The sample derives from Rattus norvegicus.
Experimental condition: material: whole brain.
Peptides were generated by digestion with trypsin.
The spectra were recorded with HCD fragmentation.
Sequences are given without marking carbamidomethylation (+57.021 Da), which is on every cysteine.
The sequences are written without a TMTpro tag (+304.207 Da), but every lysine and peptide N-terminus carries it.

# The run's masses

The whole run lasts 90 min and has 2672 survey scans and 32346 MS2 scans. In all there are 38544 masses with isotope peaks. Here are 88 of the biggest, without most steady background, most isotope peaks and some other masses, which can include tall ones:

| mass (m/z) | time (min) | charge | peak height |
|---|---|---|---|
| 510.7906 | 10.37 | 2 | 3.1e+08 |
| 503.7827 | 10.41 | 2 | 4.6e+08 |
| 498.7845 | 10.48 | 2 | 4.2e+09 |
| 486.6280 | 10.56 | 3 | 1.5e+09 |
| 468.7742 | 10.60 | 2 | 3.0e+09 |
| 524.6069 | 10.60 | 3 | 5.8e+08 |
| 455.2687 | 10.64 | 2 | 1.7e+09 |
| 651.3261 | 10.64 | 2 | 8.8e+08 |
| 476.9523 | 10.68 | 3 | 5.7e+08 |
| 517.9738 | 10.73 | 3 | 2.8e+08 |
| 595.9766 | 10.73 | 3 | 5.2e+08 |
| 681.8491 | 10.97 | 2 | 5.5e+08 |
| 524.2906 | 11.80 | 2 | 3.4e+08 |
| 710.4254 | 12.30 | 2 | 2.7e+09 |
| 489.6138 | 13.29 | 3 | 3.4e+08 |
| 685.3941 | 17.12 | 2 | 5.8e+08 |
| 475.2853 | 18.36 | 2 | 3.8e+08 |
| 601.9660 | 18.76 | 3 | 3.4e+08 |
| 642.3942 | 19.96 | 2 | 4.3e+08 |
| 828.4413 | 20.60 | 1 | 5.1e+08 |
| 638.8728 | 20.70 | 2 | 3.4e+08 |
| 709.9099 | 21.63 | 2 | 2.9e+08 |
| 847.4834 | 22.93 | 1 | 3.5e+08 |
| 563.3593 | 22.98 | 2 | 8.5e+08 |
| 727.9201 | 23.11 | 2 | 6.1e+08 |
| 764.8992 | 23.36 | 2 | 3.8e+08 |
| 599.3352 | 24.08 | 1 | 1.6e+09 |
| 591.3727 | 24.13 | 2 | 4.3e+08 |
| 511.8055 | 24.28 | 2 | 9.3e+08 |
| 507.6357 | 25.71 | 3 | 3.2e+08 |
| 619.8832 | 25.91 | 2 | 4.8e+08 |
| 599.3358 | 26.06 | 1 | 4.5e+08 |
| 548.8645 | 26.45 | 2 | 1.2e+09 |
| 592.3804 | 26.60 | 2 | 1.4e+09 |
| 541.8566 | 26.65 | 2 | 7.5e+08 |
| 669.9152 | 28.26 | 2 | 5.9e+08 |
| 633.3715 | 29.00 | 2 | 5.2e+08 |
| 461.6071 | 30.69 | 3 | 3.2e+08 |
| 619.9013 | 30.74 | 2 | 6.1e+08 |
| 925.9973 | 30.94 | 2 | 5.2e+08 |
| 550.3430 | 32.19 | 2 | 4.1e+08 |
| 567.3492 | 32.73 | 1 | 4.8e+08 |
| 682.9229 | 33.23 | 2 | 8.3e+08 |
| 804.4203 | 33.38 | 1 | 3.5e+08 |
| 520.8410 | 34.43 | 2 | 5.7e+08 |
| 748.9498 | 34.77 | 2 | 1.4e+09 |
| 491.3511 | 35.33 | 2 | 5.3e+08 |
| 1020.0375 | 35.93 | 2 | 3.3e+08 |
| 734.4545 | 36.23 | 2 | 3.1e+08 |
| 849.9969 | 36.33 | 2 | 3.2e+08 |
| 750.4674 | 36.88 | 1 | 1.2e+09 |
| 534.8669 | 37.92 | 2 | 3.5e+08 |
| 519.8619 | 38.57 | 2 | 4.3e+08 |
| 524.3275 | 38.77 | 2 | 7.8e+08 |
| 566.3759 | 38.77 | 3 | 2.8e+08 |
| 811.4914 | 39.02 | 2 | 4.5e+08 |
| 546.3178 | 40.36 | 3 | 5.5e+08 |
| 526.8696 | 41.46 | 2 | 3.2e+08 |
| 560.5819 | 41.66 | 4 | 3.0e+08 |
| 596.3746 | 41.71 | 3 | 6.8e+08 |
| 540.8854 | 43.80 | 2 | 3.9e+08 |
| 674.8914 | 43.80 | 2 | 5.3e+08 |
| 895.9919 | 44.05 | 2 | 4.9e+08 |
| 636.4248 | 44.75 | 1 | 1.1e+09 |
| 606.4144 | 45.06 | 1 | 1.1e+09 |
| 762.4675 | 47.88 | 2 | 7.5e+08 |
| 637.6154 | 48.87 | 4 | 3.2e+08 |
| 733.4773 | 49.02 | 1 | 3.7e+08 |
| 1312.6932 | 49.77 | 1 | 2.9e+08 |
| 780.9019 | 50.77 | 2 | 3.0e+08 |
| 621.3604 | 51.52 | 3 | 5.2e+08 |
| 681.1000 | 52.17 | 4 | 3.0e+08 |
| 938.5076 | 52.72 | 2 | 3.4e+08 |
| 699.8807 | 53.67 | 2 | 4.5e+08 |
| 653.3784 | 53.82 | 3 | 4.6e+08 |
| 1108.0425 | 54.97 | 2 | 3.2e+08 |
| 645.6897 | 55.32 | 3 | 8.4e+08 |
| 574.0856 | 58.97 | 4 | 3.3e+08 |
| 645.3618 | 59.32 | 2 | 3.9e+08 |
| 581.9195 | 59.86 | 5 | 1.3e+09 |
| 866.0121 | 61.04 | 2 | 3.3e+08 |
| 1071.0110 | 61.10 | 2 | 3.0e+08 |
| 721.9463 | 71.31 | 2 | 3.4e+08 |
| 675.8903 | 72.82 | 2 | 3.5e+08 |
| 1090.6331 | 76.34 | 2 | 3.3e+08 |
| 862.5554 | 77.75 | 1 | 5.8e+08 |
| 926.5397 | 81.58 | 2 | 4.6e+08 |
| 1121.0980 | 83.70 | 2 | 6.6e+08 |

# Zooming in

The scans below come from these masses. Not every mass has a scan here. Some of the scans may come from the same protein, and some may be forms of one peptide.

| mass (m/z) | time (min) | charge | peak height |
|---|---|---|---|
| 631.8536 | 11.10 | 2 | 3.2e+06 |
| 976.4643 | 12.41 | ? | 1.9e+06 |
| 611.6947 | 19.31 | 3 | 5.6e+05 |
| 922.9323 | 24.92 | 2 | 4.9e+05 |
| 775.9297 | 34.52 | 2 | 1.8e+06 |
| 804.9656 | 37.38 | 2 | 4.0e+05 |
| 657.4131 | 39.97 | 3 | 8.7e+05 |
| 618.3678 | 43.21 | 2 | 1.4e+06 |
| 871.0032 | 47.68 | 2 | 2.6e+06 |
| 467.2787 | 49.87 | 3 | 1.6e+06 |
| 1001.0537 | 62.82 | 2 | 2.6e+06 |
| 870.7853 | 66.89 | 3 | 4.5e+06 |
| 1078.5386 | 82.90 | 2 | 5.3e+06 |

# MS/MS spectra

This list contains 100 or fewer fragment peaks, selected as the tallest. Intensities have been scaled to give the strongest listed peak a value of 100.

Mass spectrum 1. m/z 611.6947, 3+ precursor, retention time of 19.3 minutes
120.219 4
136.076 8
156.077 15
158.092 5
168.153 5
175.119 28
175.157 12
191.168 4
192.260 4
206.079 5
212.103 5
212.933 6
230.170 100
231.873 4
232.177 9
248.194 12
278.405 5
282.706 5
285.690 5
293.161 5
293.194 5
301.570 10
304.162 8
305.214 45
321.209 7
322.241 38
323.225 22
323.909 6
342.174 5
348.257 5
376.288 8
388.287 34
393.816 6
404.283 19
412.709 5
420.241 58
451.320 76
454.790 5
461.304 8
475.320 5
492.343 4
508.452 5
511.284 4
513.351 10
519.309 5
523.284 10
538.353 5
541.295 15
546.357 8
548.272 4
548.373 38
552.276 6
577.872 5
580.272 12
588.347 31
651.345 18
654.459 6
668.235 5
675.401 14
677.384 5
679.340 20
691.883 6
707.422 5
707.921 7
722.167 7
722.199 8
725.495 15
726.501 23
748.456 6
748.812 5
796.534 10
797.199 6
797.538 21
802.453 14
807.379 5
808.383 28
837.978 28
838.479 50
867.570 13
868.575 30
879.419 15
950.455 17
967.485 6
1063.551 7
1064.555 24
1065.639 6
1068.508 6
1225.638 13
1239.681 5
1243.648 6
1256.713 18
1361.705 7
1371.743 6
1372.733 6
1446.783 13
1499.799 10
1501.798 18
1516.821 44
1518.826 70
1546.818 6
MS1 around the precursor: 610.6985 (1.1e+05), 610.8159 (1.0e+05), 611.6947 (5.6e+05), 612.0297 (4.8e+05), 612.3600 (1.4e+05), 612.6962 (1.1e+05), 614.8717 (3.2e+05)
Putative peptide: DCVEAAKK (0.99)
Protein: Vigilin (Hdlbp, Q9Z1A6)
Ion assignments: cleaved tag = 305.214 | b1 = 420.241 | y1 = 451.320 | y4^2 = 513.351 | a2 = 552.276 | y5^2 = 577.872 | b2 = 580.272 | a3 = 651.345 | b3 = 679.340 | b7^2 = 691.883 | y7^2 = 707.422 | y7^2+i = 707.921 | b4 = 808.383 | b5 = 879.419 | b6 = 950.455

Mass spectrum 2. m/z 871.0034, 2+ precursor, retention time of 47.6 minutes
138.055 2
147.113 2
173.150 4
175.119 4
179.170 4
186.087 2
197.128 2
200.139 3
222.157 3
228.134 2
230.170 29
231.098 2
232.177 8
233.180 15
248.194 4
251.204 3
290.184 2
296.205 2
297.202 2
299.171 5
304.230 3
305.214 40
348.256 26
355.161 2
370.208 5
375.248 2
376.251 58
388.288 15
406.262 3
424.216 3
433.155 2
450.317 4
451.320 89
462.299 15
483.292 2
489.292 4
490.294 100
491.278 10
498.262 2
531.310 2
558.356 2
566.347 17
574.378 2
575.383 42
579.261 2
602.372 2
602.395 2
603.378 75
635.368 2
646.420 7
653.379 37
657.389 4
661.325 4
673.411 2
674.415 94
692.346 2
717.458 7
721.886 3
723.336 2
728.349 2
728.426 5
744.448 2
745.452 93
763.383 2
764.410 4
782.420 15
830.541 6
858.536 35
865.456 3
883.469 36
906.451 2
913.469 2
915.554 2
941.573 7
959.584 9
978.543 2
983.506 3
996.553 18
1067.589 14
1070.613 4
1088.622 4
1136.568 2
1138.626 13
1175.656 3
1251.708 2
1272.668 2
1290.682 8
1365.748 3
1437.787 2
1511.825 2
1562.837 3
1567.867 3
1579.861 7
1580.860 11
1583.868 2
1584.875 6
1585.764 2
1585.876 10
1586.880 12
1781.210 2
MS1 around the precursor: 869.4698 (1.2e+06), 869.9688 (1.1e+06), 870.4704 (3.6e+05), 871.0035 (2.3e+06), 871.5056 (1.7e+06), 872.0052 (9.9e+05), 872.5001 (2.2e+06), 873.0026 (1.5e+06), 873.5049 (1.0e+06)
Putative peptide: ANIAAITESDK (0.99)
Protein: Beta-secretase 1 (Bace1, P56819)
Ion assignments: internal NI-28 = 200.139 | internal NI = 228.134 | internal TE = 231.098 | internal NIA = 299.171 | cleaved tag = 305.214 | a1 = 348.256 | internal NIAA = 370.208 | b1 = 376.251 | internal TESD = 433.155 | y1 = 451.320 | a2 = 462.299 | b2 = 490.294 | y2 = 566.347 | a3 = 575.383 | b3 = 603.378 | y3-18 = 635.368 | a4 = 646.420 | y3 = 653.379 | b4-17 = 657.389 | b4 = 674.415 | a5 = 717.458 | b5-17 = 728.426 | b5 = 745.452 | y4-18 = 764.410 | y4 = 782.420 | a6 = 830.541 | b6 = 858.536 | y5-18 = 865.456 | y5 = 883.469 | b7-18 = 941.573 | b7 = 959.584 | y6-18 = 978.543 | y6 = 996.553 | y7 = 1067.589 | b8-18 = 1070.613 | b8 = 1088.622 | y8 = 1138.626 | b9 = 1175.656 | y9 = 1251.708 | b10-18 = 1272.668 | b10 = 1290.682 | y10 = 1365.748

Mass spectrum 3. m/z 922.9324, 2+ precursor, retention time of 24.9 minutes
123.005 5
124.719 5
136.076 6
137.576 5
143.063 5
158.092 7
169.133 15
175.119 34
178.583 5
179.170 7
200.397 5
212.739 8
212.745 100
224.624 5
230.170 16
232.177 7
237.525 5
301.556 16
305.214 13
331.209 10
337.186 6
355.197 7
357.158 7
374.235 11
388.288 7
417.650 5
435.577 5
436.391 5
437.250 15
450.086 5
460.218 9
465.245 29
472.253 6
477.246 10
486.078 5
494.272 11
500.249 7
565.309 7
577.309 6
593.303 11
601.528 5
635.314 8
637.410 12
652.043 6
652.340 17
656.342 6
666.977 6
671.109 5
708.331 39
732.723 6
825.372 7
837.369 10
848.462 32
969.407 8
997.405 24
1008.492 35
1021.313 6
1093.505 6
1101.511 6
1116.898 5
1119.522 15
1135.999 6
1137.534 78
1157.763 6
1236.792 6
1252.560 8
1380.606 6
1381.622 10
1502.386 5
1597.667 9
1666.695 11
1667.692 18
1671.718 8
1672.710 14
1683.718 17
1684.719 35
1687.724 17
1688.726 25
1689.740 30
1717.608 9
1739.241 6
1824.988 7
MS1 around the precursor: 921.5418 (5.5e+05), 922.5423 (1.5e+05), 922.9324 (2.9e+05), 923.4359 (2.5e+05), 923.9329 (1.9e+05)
Putative peptide: CQDECPVGTYGVR (0.99)
Protein: Multiple epidermal growth factor-like domains protein 10 (Megf10, F1MAP4)
Ion assignments: imm Y = 136.076 | y1-17 = 158.092 | y1 = 175.119 | cleaved tag = 305.214 | y3 = 331.209 | internal PVGT = 355.197 | internal CPV = 357.158 | a1 = 437.250 | b1 = 465.245 | y4-17 = 477.246 | y4 = 494.272 | a2 = 565.309 | y5-18 = 577.309 | b2 = 593.303 | y6-17 = 635.314 | y6 = 652.340 | b3 = 708.331 | b4 = 837.369 | y8 = 848.462 | a5 = 969.407 | b5 = 997.405 | y9 = 1008.492 | y10-18 = 1119.522 | y10 = 1137.534 | y11 = 1252.560

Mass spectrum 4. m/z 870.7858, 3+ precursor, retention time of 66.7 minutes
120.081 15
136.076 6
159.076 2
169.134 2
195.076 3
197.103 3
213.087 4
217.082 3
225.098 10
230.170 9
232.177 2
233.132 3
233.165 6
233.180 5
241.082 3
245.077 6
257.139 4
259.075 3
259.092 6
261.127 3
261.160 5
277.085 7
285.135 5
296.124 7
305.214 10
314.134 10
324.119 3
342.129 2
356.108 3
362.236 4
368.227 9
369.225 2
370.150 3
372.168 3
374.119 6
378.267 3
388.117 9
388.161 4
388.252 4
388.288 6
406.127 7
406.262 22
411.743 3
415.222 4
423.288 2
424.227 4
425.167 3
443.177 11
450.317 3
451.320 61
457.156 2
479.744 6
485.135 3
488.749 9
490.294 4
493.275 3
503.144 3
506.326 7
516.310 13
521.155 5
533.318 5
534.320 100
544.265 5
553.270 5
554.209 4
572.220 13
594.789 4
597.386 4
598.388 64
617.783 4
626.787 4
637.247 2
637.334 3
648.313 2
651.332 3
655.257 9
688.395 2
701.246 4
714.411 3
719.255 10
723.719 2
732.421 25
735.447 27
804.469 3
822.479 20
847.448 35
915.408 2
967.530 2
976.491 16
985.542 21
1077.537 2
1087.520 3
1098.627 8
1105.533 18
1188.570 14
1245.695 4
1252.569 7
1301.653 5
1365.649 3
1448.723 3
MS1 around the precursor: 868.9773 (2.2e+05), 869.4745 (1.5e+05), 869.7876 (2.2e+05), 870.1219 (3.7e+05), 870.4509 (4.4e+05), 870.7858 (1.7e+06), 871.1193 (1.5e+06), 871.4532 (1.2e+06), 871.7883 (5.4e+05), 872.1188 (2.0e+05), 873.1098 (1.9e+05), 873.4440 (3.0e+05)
Putative peptide: TQPTDEEM[Oxidation]LFIYSHFK (0.99)
Protein: Acyl-CoA-binding protein (Dbi, P11030)
Ion assignments: imm F = 120.081 | imm Y = 136.076 | internal SH-28 = 197.103 | internal TD = 217.082 | internal SH = 225.098 | internal M[Oxidation]L-28 = 233.132 | internal LF-28 = 233.165 | internal EE-18 = 241.082 | internal DE = 245.077 | internal HF-28 = 257.139 | internal EM[Oxidation]-18 = 259.075 | internal EE = 259.092 | internal M[Oxidation]L = 261.127 | internal LF = 261.160 | internal EM[Oxidation] = 277.085 | internal HF = 285.135 | internal PTD-18 = 296.124 | cleaved tag = 305.214 | internal PTD = 314.134 | internal DEE-18 = 356.108 | y3^2 = 368.227 | internal YSH-18 = 370.150 | internal SHF = 372.168 | internal DEE = 374.119 | a1 = 378.267 | internal EEM[Oxidation]-18 = 388.117 | internal YSH = 388.161 | internal EEM[Oxidation] = 406.127 | b1 = 406.262 | y4^2 = 411.743 | internal PTDE = 443.177 | y1 = 451.320 | y5^2 = 493.275 | a2 = 506.326 | b2-18 = 516.310 | internal DEEM[Oxidation] = 521.155 | b2 = 534.320 | internal PTDEE = 572.220 | y2 = 598.388 | b4-18 = 714.411 | internal PTDEEM[Oxidation] = 719.255 | b4 = 732.421 | y3 = 735.447 | y4-18 = 804.469 | y4 = 822.479 | b5 = 847.448 | y5-18 = 967.530 | b6 = 976.491 | y5 = 985.542 | a7 = 1077.537 | b7-18 = 1087.520 | y6 = 1098.627 | b7 = 1105.533 | b8-64 = 1188.570 | y7 = 1245.695 | b8 = 1252.569 | b9-64 = 1301.653 | b9 = 1365.649 | b10-64 = 1448.723

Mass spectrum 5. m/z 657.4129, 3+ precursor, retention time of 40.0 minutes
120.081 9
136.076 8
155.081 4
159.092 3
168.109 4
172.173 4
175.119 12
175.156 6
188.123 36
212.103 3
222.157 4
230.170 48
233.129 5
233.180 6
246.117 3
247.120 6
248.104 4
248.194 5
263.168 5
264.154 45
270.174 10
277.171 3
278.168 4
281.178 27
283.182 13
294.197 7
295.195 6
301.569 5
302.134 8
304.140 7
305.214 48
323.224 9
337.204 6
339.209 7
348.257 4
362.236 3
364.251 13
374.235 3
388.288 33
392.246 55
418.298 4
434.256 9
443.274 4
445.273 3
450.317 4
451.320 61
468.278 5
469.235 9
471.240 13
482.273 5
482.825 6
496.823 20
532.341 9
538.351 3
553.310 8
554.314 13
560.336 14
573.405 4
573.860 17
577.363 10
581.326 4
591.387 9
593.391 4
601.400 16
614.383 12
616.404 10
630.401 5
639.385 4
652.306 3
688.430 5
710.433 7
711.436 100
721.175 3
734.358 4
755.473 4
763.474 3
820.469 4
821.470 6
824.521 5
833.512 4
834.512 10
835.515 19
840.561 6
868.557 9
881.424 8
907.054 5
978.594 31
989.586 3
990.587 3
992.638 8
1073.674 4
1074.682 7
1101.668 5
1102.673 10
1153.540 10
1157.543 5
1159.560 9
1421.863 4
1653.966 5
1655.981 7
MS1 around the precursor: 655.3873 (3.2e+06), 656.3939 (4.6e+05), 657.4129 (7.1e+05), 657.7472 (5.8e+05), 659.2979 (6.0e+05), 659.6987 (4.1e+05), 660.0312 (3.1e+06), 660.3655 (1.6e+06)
Putative peptide: SPAKPGIPYK (0.99)
Protein: proton-translocating NAD(P)(+) transhydrogenase (Nnt, A0A8I6A0P0)
Ion assignments: imm Y = 136.076 | cleaved tag = 305.214 | a1 = 364.251 | b1 = 392.246 | y1 = 451.320 | b4^2 = 496.823 | a3 = 532.341 | b3 = 560.336 | b6^2 = 573.860 | internal PAK = 601.400 | y2 = 614.383 | b7^2 = 630.401 | y3 = 711.436 | internal PAKPG = 755.473 | y4 = 824.521 | internal PAKPGI = 868.557 | y6 = 978.594 | b4 = 992.638

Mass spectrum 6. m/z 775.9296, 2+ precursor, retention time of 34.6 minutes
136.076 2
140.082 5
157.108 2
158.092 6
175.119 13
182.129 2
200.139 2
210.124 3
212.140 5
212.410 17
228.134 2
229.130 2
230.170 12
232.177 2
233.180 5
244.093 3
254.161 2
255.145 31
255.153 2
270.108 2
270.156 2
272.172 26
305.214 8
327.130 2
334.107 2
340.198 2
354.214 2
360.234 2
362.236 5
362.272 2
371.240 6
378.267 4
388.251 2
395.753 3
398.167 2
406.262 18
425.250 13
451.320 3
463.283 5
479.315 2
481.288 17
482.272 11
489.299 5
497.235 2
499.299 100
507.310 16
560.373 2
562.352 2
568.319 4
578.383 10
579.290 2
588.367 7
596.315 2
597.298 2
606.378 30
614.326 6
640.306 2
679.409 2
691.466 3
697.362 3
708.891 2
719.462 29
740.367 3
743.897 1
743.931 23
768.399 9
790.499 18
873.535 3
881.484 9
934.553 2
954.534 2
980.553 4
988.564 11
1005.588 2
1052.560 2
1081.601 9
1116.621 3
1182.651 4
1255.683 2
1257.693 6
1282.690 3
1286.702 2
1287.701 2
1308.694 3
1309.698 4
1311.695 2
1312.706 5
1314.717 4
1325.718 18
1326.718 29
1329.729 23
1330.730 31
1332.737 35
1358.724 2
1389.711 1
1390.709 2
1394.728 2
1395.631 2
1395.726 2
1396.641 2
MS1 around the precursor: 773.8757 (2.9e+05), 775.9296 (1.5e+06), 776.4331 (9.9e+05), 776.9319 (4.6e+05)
Putative peptide: TTVLAM[Oxidation]DQVPR (0.99)
Protein: proton-translocating NAD(P)(+) transhydrogenase (Nnt, A0A8I6A0P0)
Ion assignments: y1-18 = 157.108 | y1-17 = 158.092 | y1 = 175.119 | internal QV-28 = 200.139 | internal QV = 228.134 | internal DQ = 244.093 | y2-18 = 254.161 | y2-17 = 255.145 | y2 = 272.172 | cleaved tag = 305.214 | internal AM[Oxidation]D = 334.107 | y3-17 = 354.214 | y3 = 371.240 | a1 = 378.267 | b1 = 406.262 | a2 = 479.315 | y4-18 = 481.288 | y4-17 = 482.272 | b2-18 = 489.299 | y4 = 499.299 | b2 = 507.310 | a3 = 578.383 | b3-18 = 588.367 | y5-18 = 596.315 | y5-17 = 597.298 | b3 = 606.378 | y5 = 614.326 | a4 = 691.466 | y6-64 = 697.362 | b4 = 719.462 | parent-64^2 = 743.931 | y7-64 = 768.399 | b5 = 790.499 | b6-64 = 873.535 | y8-64 = 881.484 | y9-64 = 980.553 | b7-64 = 988.564 | b7 = 1052.560 | y10-64 = 1081.601 | b8-64 = 1116.621 | b10-18 = 1358.724

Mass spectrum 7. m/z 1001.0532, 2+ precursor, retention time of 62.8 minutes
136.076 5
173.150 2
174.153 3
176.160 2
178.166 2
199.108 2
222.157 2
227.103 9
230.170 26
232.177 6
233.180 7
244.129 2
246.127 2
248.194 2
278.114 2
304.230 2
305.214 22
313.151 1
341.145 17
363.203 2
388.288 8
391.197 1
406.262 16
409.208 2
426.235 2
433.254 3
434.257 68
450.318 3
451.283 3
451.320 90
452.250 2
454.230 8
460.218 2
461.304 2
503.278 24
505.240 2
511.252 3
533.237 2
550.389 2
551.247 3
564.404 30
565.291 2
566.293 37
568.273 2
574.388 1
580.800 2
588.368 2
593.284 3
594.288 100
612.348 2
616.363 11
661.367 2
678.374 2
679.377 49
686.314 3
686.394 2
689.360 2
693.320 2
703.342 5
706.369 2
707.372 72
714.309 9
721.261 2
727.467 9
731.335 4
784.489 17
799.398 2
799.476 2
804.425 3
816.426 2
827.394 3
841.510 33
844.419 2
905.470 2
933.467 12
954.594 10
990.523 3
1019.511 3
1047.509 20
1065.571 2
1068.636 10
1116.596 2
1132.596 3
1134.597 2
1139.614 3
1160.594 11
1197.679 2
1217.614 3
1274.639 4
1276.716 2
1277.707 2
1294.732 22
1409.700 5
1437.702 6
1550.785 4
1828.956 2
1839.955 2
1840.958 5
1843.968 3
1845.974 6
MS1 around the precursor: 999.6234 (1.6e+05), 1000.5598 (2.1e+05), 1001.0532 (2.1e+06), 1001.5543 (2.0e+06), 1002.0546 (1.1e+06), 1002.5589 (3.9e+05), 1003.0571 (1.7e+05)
Putative peptide: ECLPENLGGYIK (0.99)
Protein: Tyrosine-protein phosphatase non-receptor type 9 (Ptpn9, Q641Z2)
Ion assignments: imm Y = 136.076 | internal PE-28 = 199.108 | internal PE = 227.103 | internal GGY = 278.114 | cleaved tag = 305.214 | internal PEN = 341.145 | internal LGGY = 391.197 | a1 = 406.262 | b1 = 434.257 | y1 = 451.320 | internal LPEN = 454.230 | internal PENLG = 511.252 | y2 = 564.404 | a2 = 566.293 | internal PENLGG = 568.273 | b2 = 594.288 | a3 = 679.377 | b3-18 = 689.360 | b3 = 707.372 | y3 = 727.467 | y4 = 784.489 | b4 = 804.425 | y5 = 841.510 | a5 = 905.470 | b5 = 933.467 | y6 = 954.594 | a6 = 1019.511 | b6 = 1047.509 | y7 = 1068.636 | a7 = 1132.596 | b7 = 1160.594 | y8 = 1197.679 | b8 = 1217.614 | b9 = 1274.639 | y9-18 = 1276.716 | y9-17 = 1277.707 | y9 = 1294.732 | a10 = 1409.700 | b10 = 1437.702 | b11 = 1550.785

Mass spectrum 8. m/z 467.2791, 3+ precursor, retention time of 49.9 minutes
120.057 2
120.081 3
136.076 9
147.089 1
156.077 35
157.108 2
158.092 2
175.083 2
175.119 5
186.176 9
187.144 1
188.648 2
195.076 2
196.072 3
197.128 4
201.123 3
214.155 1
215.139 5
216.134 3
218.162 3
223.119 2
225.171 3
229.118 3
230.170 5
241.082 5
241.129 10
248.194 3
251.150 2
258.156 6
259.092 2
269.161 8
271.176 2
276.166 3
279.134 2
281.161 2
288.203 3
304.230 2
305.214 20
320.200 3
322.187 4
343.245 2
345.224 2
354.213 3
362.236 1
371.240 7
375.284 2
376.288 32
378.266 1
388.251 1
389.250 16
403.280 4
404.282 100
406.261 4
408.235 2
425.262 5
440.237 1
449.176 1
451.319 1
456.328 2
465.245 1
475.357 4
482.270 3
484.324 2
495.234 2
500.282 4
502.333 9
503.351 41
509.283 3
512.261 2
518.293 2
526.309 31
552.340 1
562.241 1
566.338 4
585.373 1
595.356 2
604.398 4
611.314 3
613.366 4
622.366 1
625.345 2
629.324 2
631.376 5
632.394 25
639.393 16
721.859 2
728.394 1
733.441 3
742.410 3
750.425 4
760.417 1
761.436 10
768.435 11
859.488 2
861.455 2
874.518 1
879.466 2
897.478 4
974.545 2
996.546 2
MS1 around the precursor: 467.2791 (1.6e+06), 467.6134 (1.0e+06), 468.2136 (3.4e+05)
Putative peptide: VVEELTRIH (0.99)
Protein: DNA damage-binding protein 1 (Ddb1, Q9ESW0)
Ion assignments: y1 = 156.077 | internal LT-28 = 187.144 | internal LT-18 = 197.128 | internal VE-28 = 201.123 | internal LT = 215.139 | internal VE = 229.118 | internal EE-18 = 241.082 | y2-18 = 251.150 | internal TR = 258.156 | internal EE = 259.092 | y2 = 269.161 | cleaved tag = 305.214 | y5^2 = 320.200 | internal LTR = 371.240 | a1 = 376.288 | b1 = 404.282 | y3-17 = 408.235 | y3 = 425.262 | y7-18^2 = 440.237 | a2 = 475.357 | internal LTRI = 484.324 | internal ELTR = 500.282 | b2 = 503.351 | y4-17 = 509.283 | y4 = 526.309 | b7^2 = 566.338 | a3 = 604.398 | y5-17 = 622.366 | b3 = 632.394 | y5 = 639.393 | a4 = 733.441 | y6-18 = 750.425 | b4 = 761.436 | y6 = 768.435 | b5 = 874.518 | y7-18 = 879.466 | y7 = 897.478 | y8 = 996.546

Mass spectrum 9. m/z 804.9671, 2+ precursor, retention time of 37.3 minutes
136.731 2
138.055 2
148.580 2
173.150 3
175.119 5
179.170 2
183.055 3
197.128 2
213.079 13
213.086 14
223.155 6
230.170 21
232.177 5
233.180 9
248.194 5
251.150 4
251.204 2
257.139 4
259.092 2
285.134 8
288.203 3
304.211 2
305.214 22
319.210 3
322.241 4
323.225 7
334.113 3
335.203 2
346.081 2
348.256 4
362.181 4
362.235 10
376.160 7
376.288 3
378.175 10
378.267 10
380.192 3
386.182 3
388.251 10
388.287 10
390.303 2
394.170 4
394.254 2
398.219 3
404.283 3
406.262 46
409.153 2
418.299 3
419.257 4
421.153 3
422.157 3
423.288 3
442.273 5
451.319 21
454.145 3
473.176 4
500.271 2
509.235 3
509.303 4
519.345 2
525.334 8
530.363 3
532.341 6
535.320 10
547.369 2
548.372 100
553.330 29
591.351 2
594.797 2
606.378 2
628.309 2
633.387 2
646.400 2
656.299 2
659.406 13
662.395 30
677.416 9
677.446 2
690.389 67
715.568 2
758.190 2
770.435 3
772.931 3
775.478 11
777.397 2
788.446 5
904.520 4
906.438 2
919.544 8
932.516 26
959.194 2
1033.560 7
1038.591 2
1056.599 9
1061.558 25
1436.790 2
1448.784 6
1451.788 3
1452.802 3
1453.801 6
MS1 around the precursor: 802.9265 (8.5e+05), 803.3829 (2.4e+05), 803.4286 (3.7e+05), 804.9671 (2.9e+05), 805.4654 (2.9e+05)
Putative peptide: TFHIEEPK (0.99)
Protein: Phosphatidylinositol glycan anchor biosynthesis, class T (Pigt, A0A8I6GIH3)
Ion assignments: internal HI-28 = 223.155 | internal HI = 251.150 | internal FH-28 = 257.139 | internal EE = 259.092 | internal FH = 285.134 | cleaved tag = 305.214 | internal HIE-18 = 362.181 | a1 = 378.267 | internal HIE = 380.192 | internal FHI = 398.219 | b1 = 406.262 | y1 = 451.319 | internal HIEE = 509.235 | a2 = 525.334 | y2-18 = 530.363 | b2-18 = 535.320 | y2 = 548.372 | b2 = 553.330 | y3-18 = 659.406 | a3 = 662.395 | y3 = 677.416 | b3 = 690.389 | y4-18 = 788.446 | a5 = 904.520 | y5 = 919.544 | b5 = 932.516 | a6 = 1033.560 | y6-18 = 1038.591 | y6 = 1056.599 | b6 = 1061.558

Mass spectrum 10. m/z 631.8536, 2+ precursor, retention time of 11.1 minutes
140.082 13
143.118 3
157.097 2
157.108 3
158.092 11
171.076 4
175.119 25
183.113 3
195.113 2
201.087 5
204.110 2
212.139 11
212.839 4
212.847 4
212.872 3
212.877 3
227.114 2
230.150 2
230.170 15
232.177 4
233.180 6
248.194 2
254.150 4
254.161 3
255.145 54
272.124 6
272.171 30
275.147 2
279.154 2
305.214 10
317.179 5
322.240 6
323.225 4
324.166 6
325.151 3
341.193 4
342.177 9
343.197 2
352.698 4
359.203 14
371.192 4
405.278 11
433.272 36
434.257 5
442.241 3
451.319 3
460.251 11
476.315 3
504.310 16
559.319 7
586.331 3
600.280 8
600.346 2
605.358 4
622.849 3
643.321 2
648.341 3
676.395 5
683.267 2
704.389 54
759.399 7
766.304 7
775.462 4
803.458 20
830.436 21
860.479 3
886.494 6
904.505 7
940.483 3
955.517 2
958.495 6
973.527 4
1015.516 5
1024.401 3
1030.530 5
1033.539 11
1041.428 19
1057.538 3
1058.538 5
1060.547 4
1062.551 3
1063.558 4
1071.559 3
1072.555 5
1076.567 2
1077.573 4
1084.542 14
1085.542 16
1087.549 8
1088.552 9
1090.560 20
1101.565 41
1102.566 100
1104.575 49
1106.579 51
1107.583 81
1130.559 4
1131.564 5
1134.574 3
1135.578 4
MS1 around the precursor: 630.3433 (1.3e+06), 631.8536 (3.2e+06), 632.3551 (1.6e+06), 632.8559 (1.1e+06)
Putative peptide: QAEAVTSPR (0.99)
Protein: Tyrosine 3-monooxygenase (Th, P04177)
Ion assignments: y1-18 = 157.108 | y1-17 = 158.092 | y1 = 175.119 | y2-18 = 254.161 | y2-17 = 255.145 | internal AEA = 272.124 | y2 = 272.171 | cleaved tag = 305.214 | y3-18 = 341.193 | y3-17 = 342.177 | y3 = 359.203 | internal AEAV = 371.192 | a1 = 405.278 | b1 = 433.272 | y4-18 = 442.241 | y4 = 460.251 | a2 = 476.315 | b2 = 504.310 | y5 = 559.319 | a3 = 605.358 | parent-18^2 = 622.849 | a4 = 676.395 | b4 = 704.389 | y7 = 759.399 | a5 = 775.462 | b5 = 803.458 | y8 = 830.436 | b6-18 = 886.494 | b6 = 904.505 | b7-18 = 973.527 | b8-17 = 1071.559

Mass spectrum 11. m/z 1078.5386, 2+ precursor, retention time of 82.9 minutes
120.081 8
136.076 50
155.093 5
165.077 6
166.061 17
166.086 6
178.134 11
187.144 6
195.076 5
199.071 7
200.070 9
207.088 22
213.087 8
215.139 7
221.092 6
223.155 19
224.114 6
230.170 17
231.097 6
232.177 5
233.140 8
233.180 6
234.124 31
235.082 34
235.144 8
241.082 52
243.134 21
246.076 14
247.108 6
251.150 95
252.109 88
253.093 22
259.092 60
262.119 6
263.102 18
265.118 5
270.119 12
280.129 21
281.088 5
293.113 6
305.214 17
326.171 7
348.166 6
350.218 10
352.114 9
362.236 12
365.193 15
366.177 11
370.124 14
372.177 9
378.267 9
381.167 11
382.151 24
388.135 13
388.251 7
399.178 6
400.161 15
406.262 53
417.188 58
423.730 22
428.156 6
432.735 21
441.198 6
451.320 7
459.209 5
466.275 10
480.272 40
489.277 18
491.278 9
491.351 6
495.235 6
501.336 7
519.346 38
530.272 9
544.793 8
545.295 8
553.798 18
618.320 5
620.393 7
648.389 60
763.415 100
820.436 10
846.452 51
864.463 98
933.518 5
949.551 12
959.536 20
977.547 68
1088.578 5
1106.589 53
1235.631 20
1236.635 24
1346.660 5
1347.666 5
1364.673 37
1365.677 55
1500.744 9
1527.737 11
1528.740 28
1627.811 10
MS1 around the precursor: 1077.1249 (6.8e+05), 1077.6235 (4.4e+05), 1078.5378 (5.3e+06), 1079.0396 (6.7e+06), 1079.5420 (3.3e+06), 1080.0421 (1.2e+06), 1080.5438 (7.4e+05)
Putative peptide: TLEDTLEEEYVLHNF (0.99)
Protein: Candidate plasticity protein 2b (Cpg2b, Q6PLD8)
Ion assignments: imm F = 120.081 | imm Y = 136.076 | y1 = 166.086 | internal TL-28 = 187.144 | internal TL = 215.139 | internal LH-28 = 223.155 | internal HN-28 = 224.114 | internal EE-28 = 231.097 | internal EE-18 = 241.082 | internal LE = 243.134 | internal LH = 251.150 | internal HN = 252.109 | internal EE = 259.092 | y2-18 = 262.119 | y2-17 = 263.102 | internal EY-28 = 265.118 | y2 = 280.129 | internal EY = 293.113 | cleaved tag = 305.214 | internal VLH = 350.218 | internal LHN = 365.193 | internal EEE-18 = 370.124 | internal LEE = 372.177 | a1 = 378.267 | internal EEE = 388.135 | y3-18 = 399.178 | y3-17 = 400.161 | b1 = 406.262 | y3 = 417.188 | internal LEDT = 459.209 | a2 = 491.351 | b2-18 = 501.336 | b2 = 519.346 | y4 = 530.272 | a3 = 620.393 | b3 = 648.389 | b4 = 763.415 | b5-18 = 846.452 | b5 = 864.463 | a6 = 949.551 | b6-18 = 959.536 | b6 = 977.547 | b7-18 = 1088.578 | b7 = 1106.589 | b8 = 1235.631 | b8+i = 1236.635 | b9-18 = 1346.660 | b9-18+i = 1347.666 | b9 = 1364.673 | b9+i = 1365.677 | b10 = 1527.737

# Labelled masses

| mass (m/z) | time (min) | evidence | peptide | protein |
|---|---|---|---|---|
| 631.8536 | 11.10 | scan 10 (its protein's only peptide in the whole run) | QAEAVTSPR | Th (rests on one peptide) |
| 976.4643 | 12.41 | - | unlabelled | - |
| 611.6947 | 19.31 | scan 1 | DCVEAAKK | Hdlbp |
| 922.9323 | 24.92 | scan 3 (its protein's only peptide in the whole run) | CQDECPVGTYGVR | Megf10 (rests on one peptide) |
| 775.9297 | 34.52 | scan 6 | TTVLAM[Oxidation]DQVPR | Nnt |
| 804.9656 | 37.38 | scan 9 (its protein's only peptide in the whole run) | TFHIEEPK | Pigt (rests on one peptide) |
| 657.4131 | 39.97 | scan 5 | SPAKPGIPYK | Nnt |
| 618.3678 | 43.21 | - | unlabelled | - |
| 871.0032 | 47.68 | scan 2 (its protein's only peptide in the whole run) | ANIAAITESDK | Bace1 (rests on one peptide) |
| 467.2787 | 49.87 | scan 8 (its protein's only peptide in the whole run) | VVEELTRIH | Ddb1 (rests on one peptide) |
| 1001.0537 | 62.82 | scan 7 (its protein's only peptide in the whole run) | ECLPENLGGYIK | Ptpn9 (rests on one peptide) |
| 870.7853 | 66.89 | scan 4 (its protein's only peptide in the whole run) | TQPTDEEM[Oxidation]LFIYSHFK | Dbi (rests on one peptide) |
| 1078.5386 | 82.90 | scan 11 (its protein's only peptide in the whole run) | TLEDTLEEEYVLHNF | Cpg2b (rests on one peptide) |

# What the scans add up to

- Scans 5 and 6: 2 peptides of proton-translocating NAD(P)(+) transhydrogenase (Nnt, A0A8I6A0P0). These scans cover residues 101-110 and 227-237 of its 1141 residues.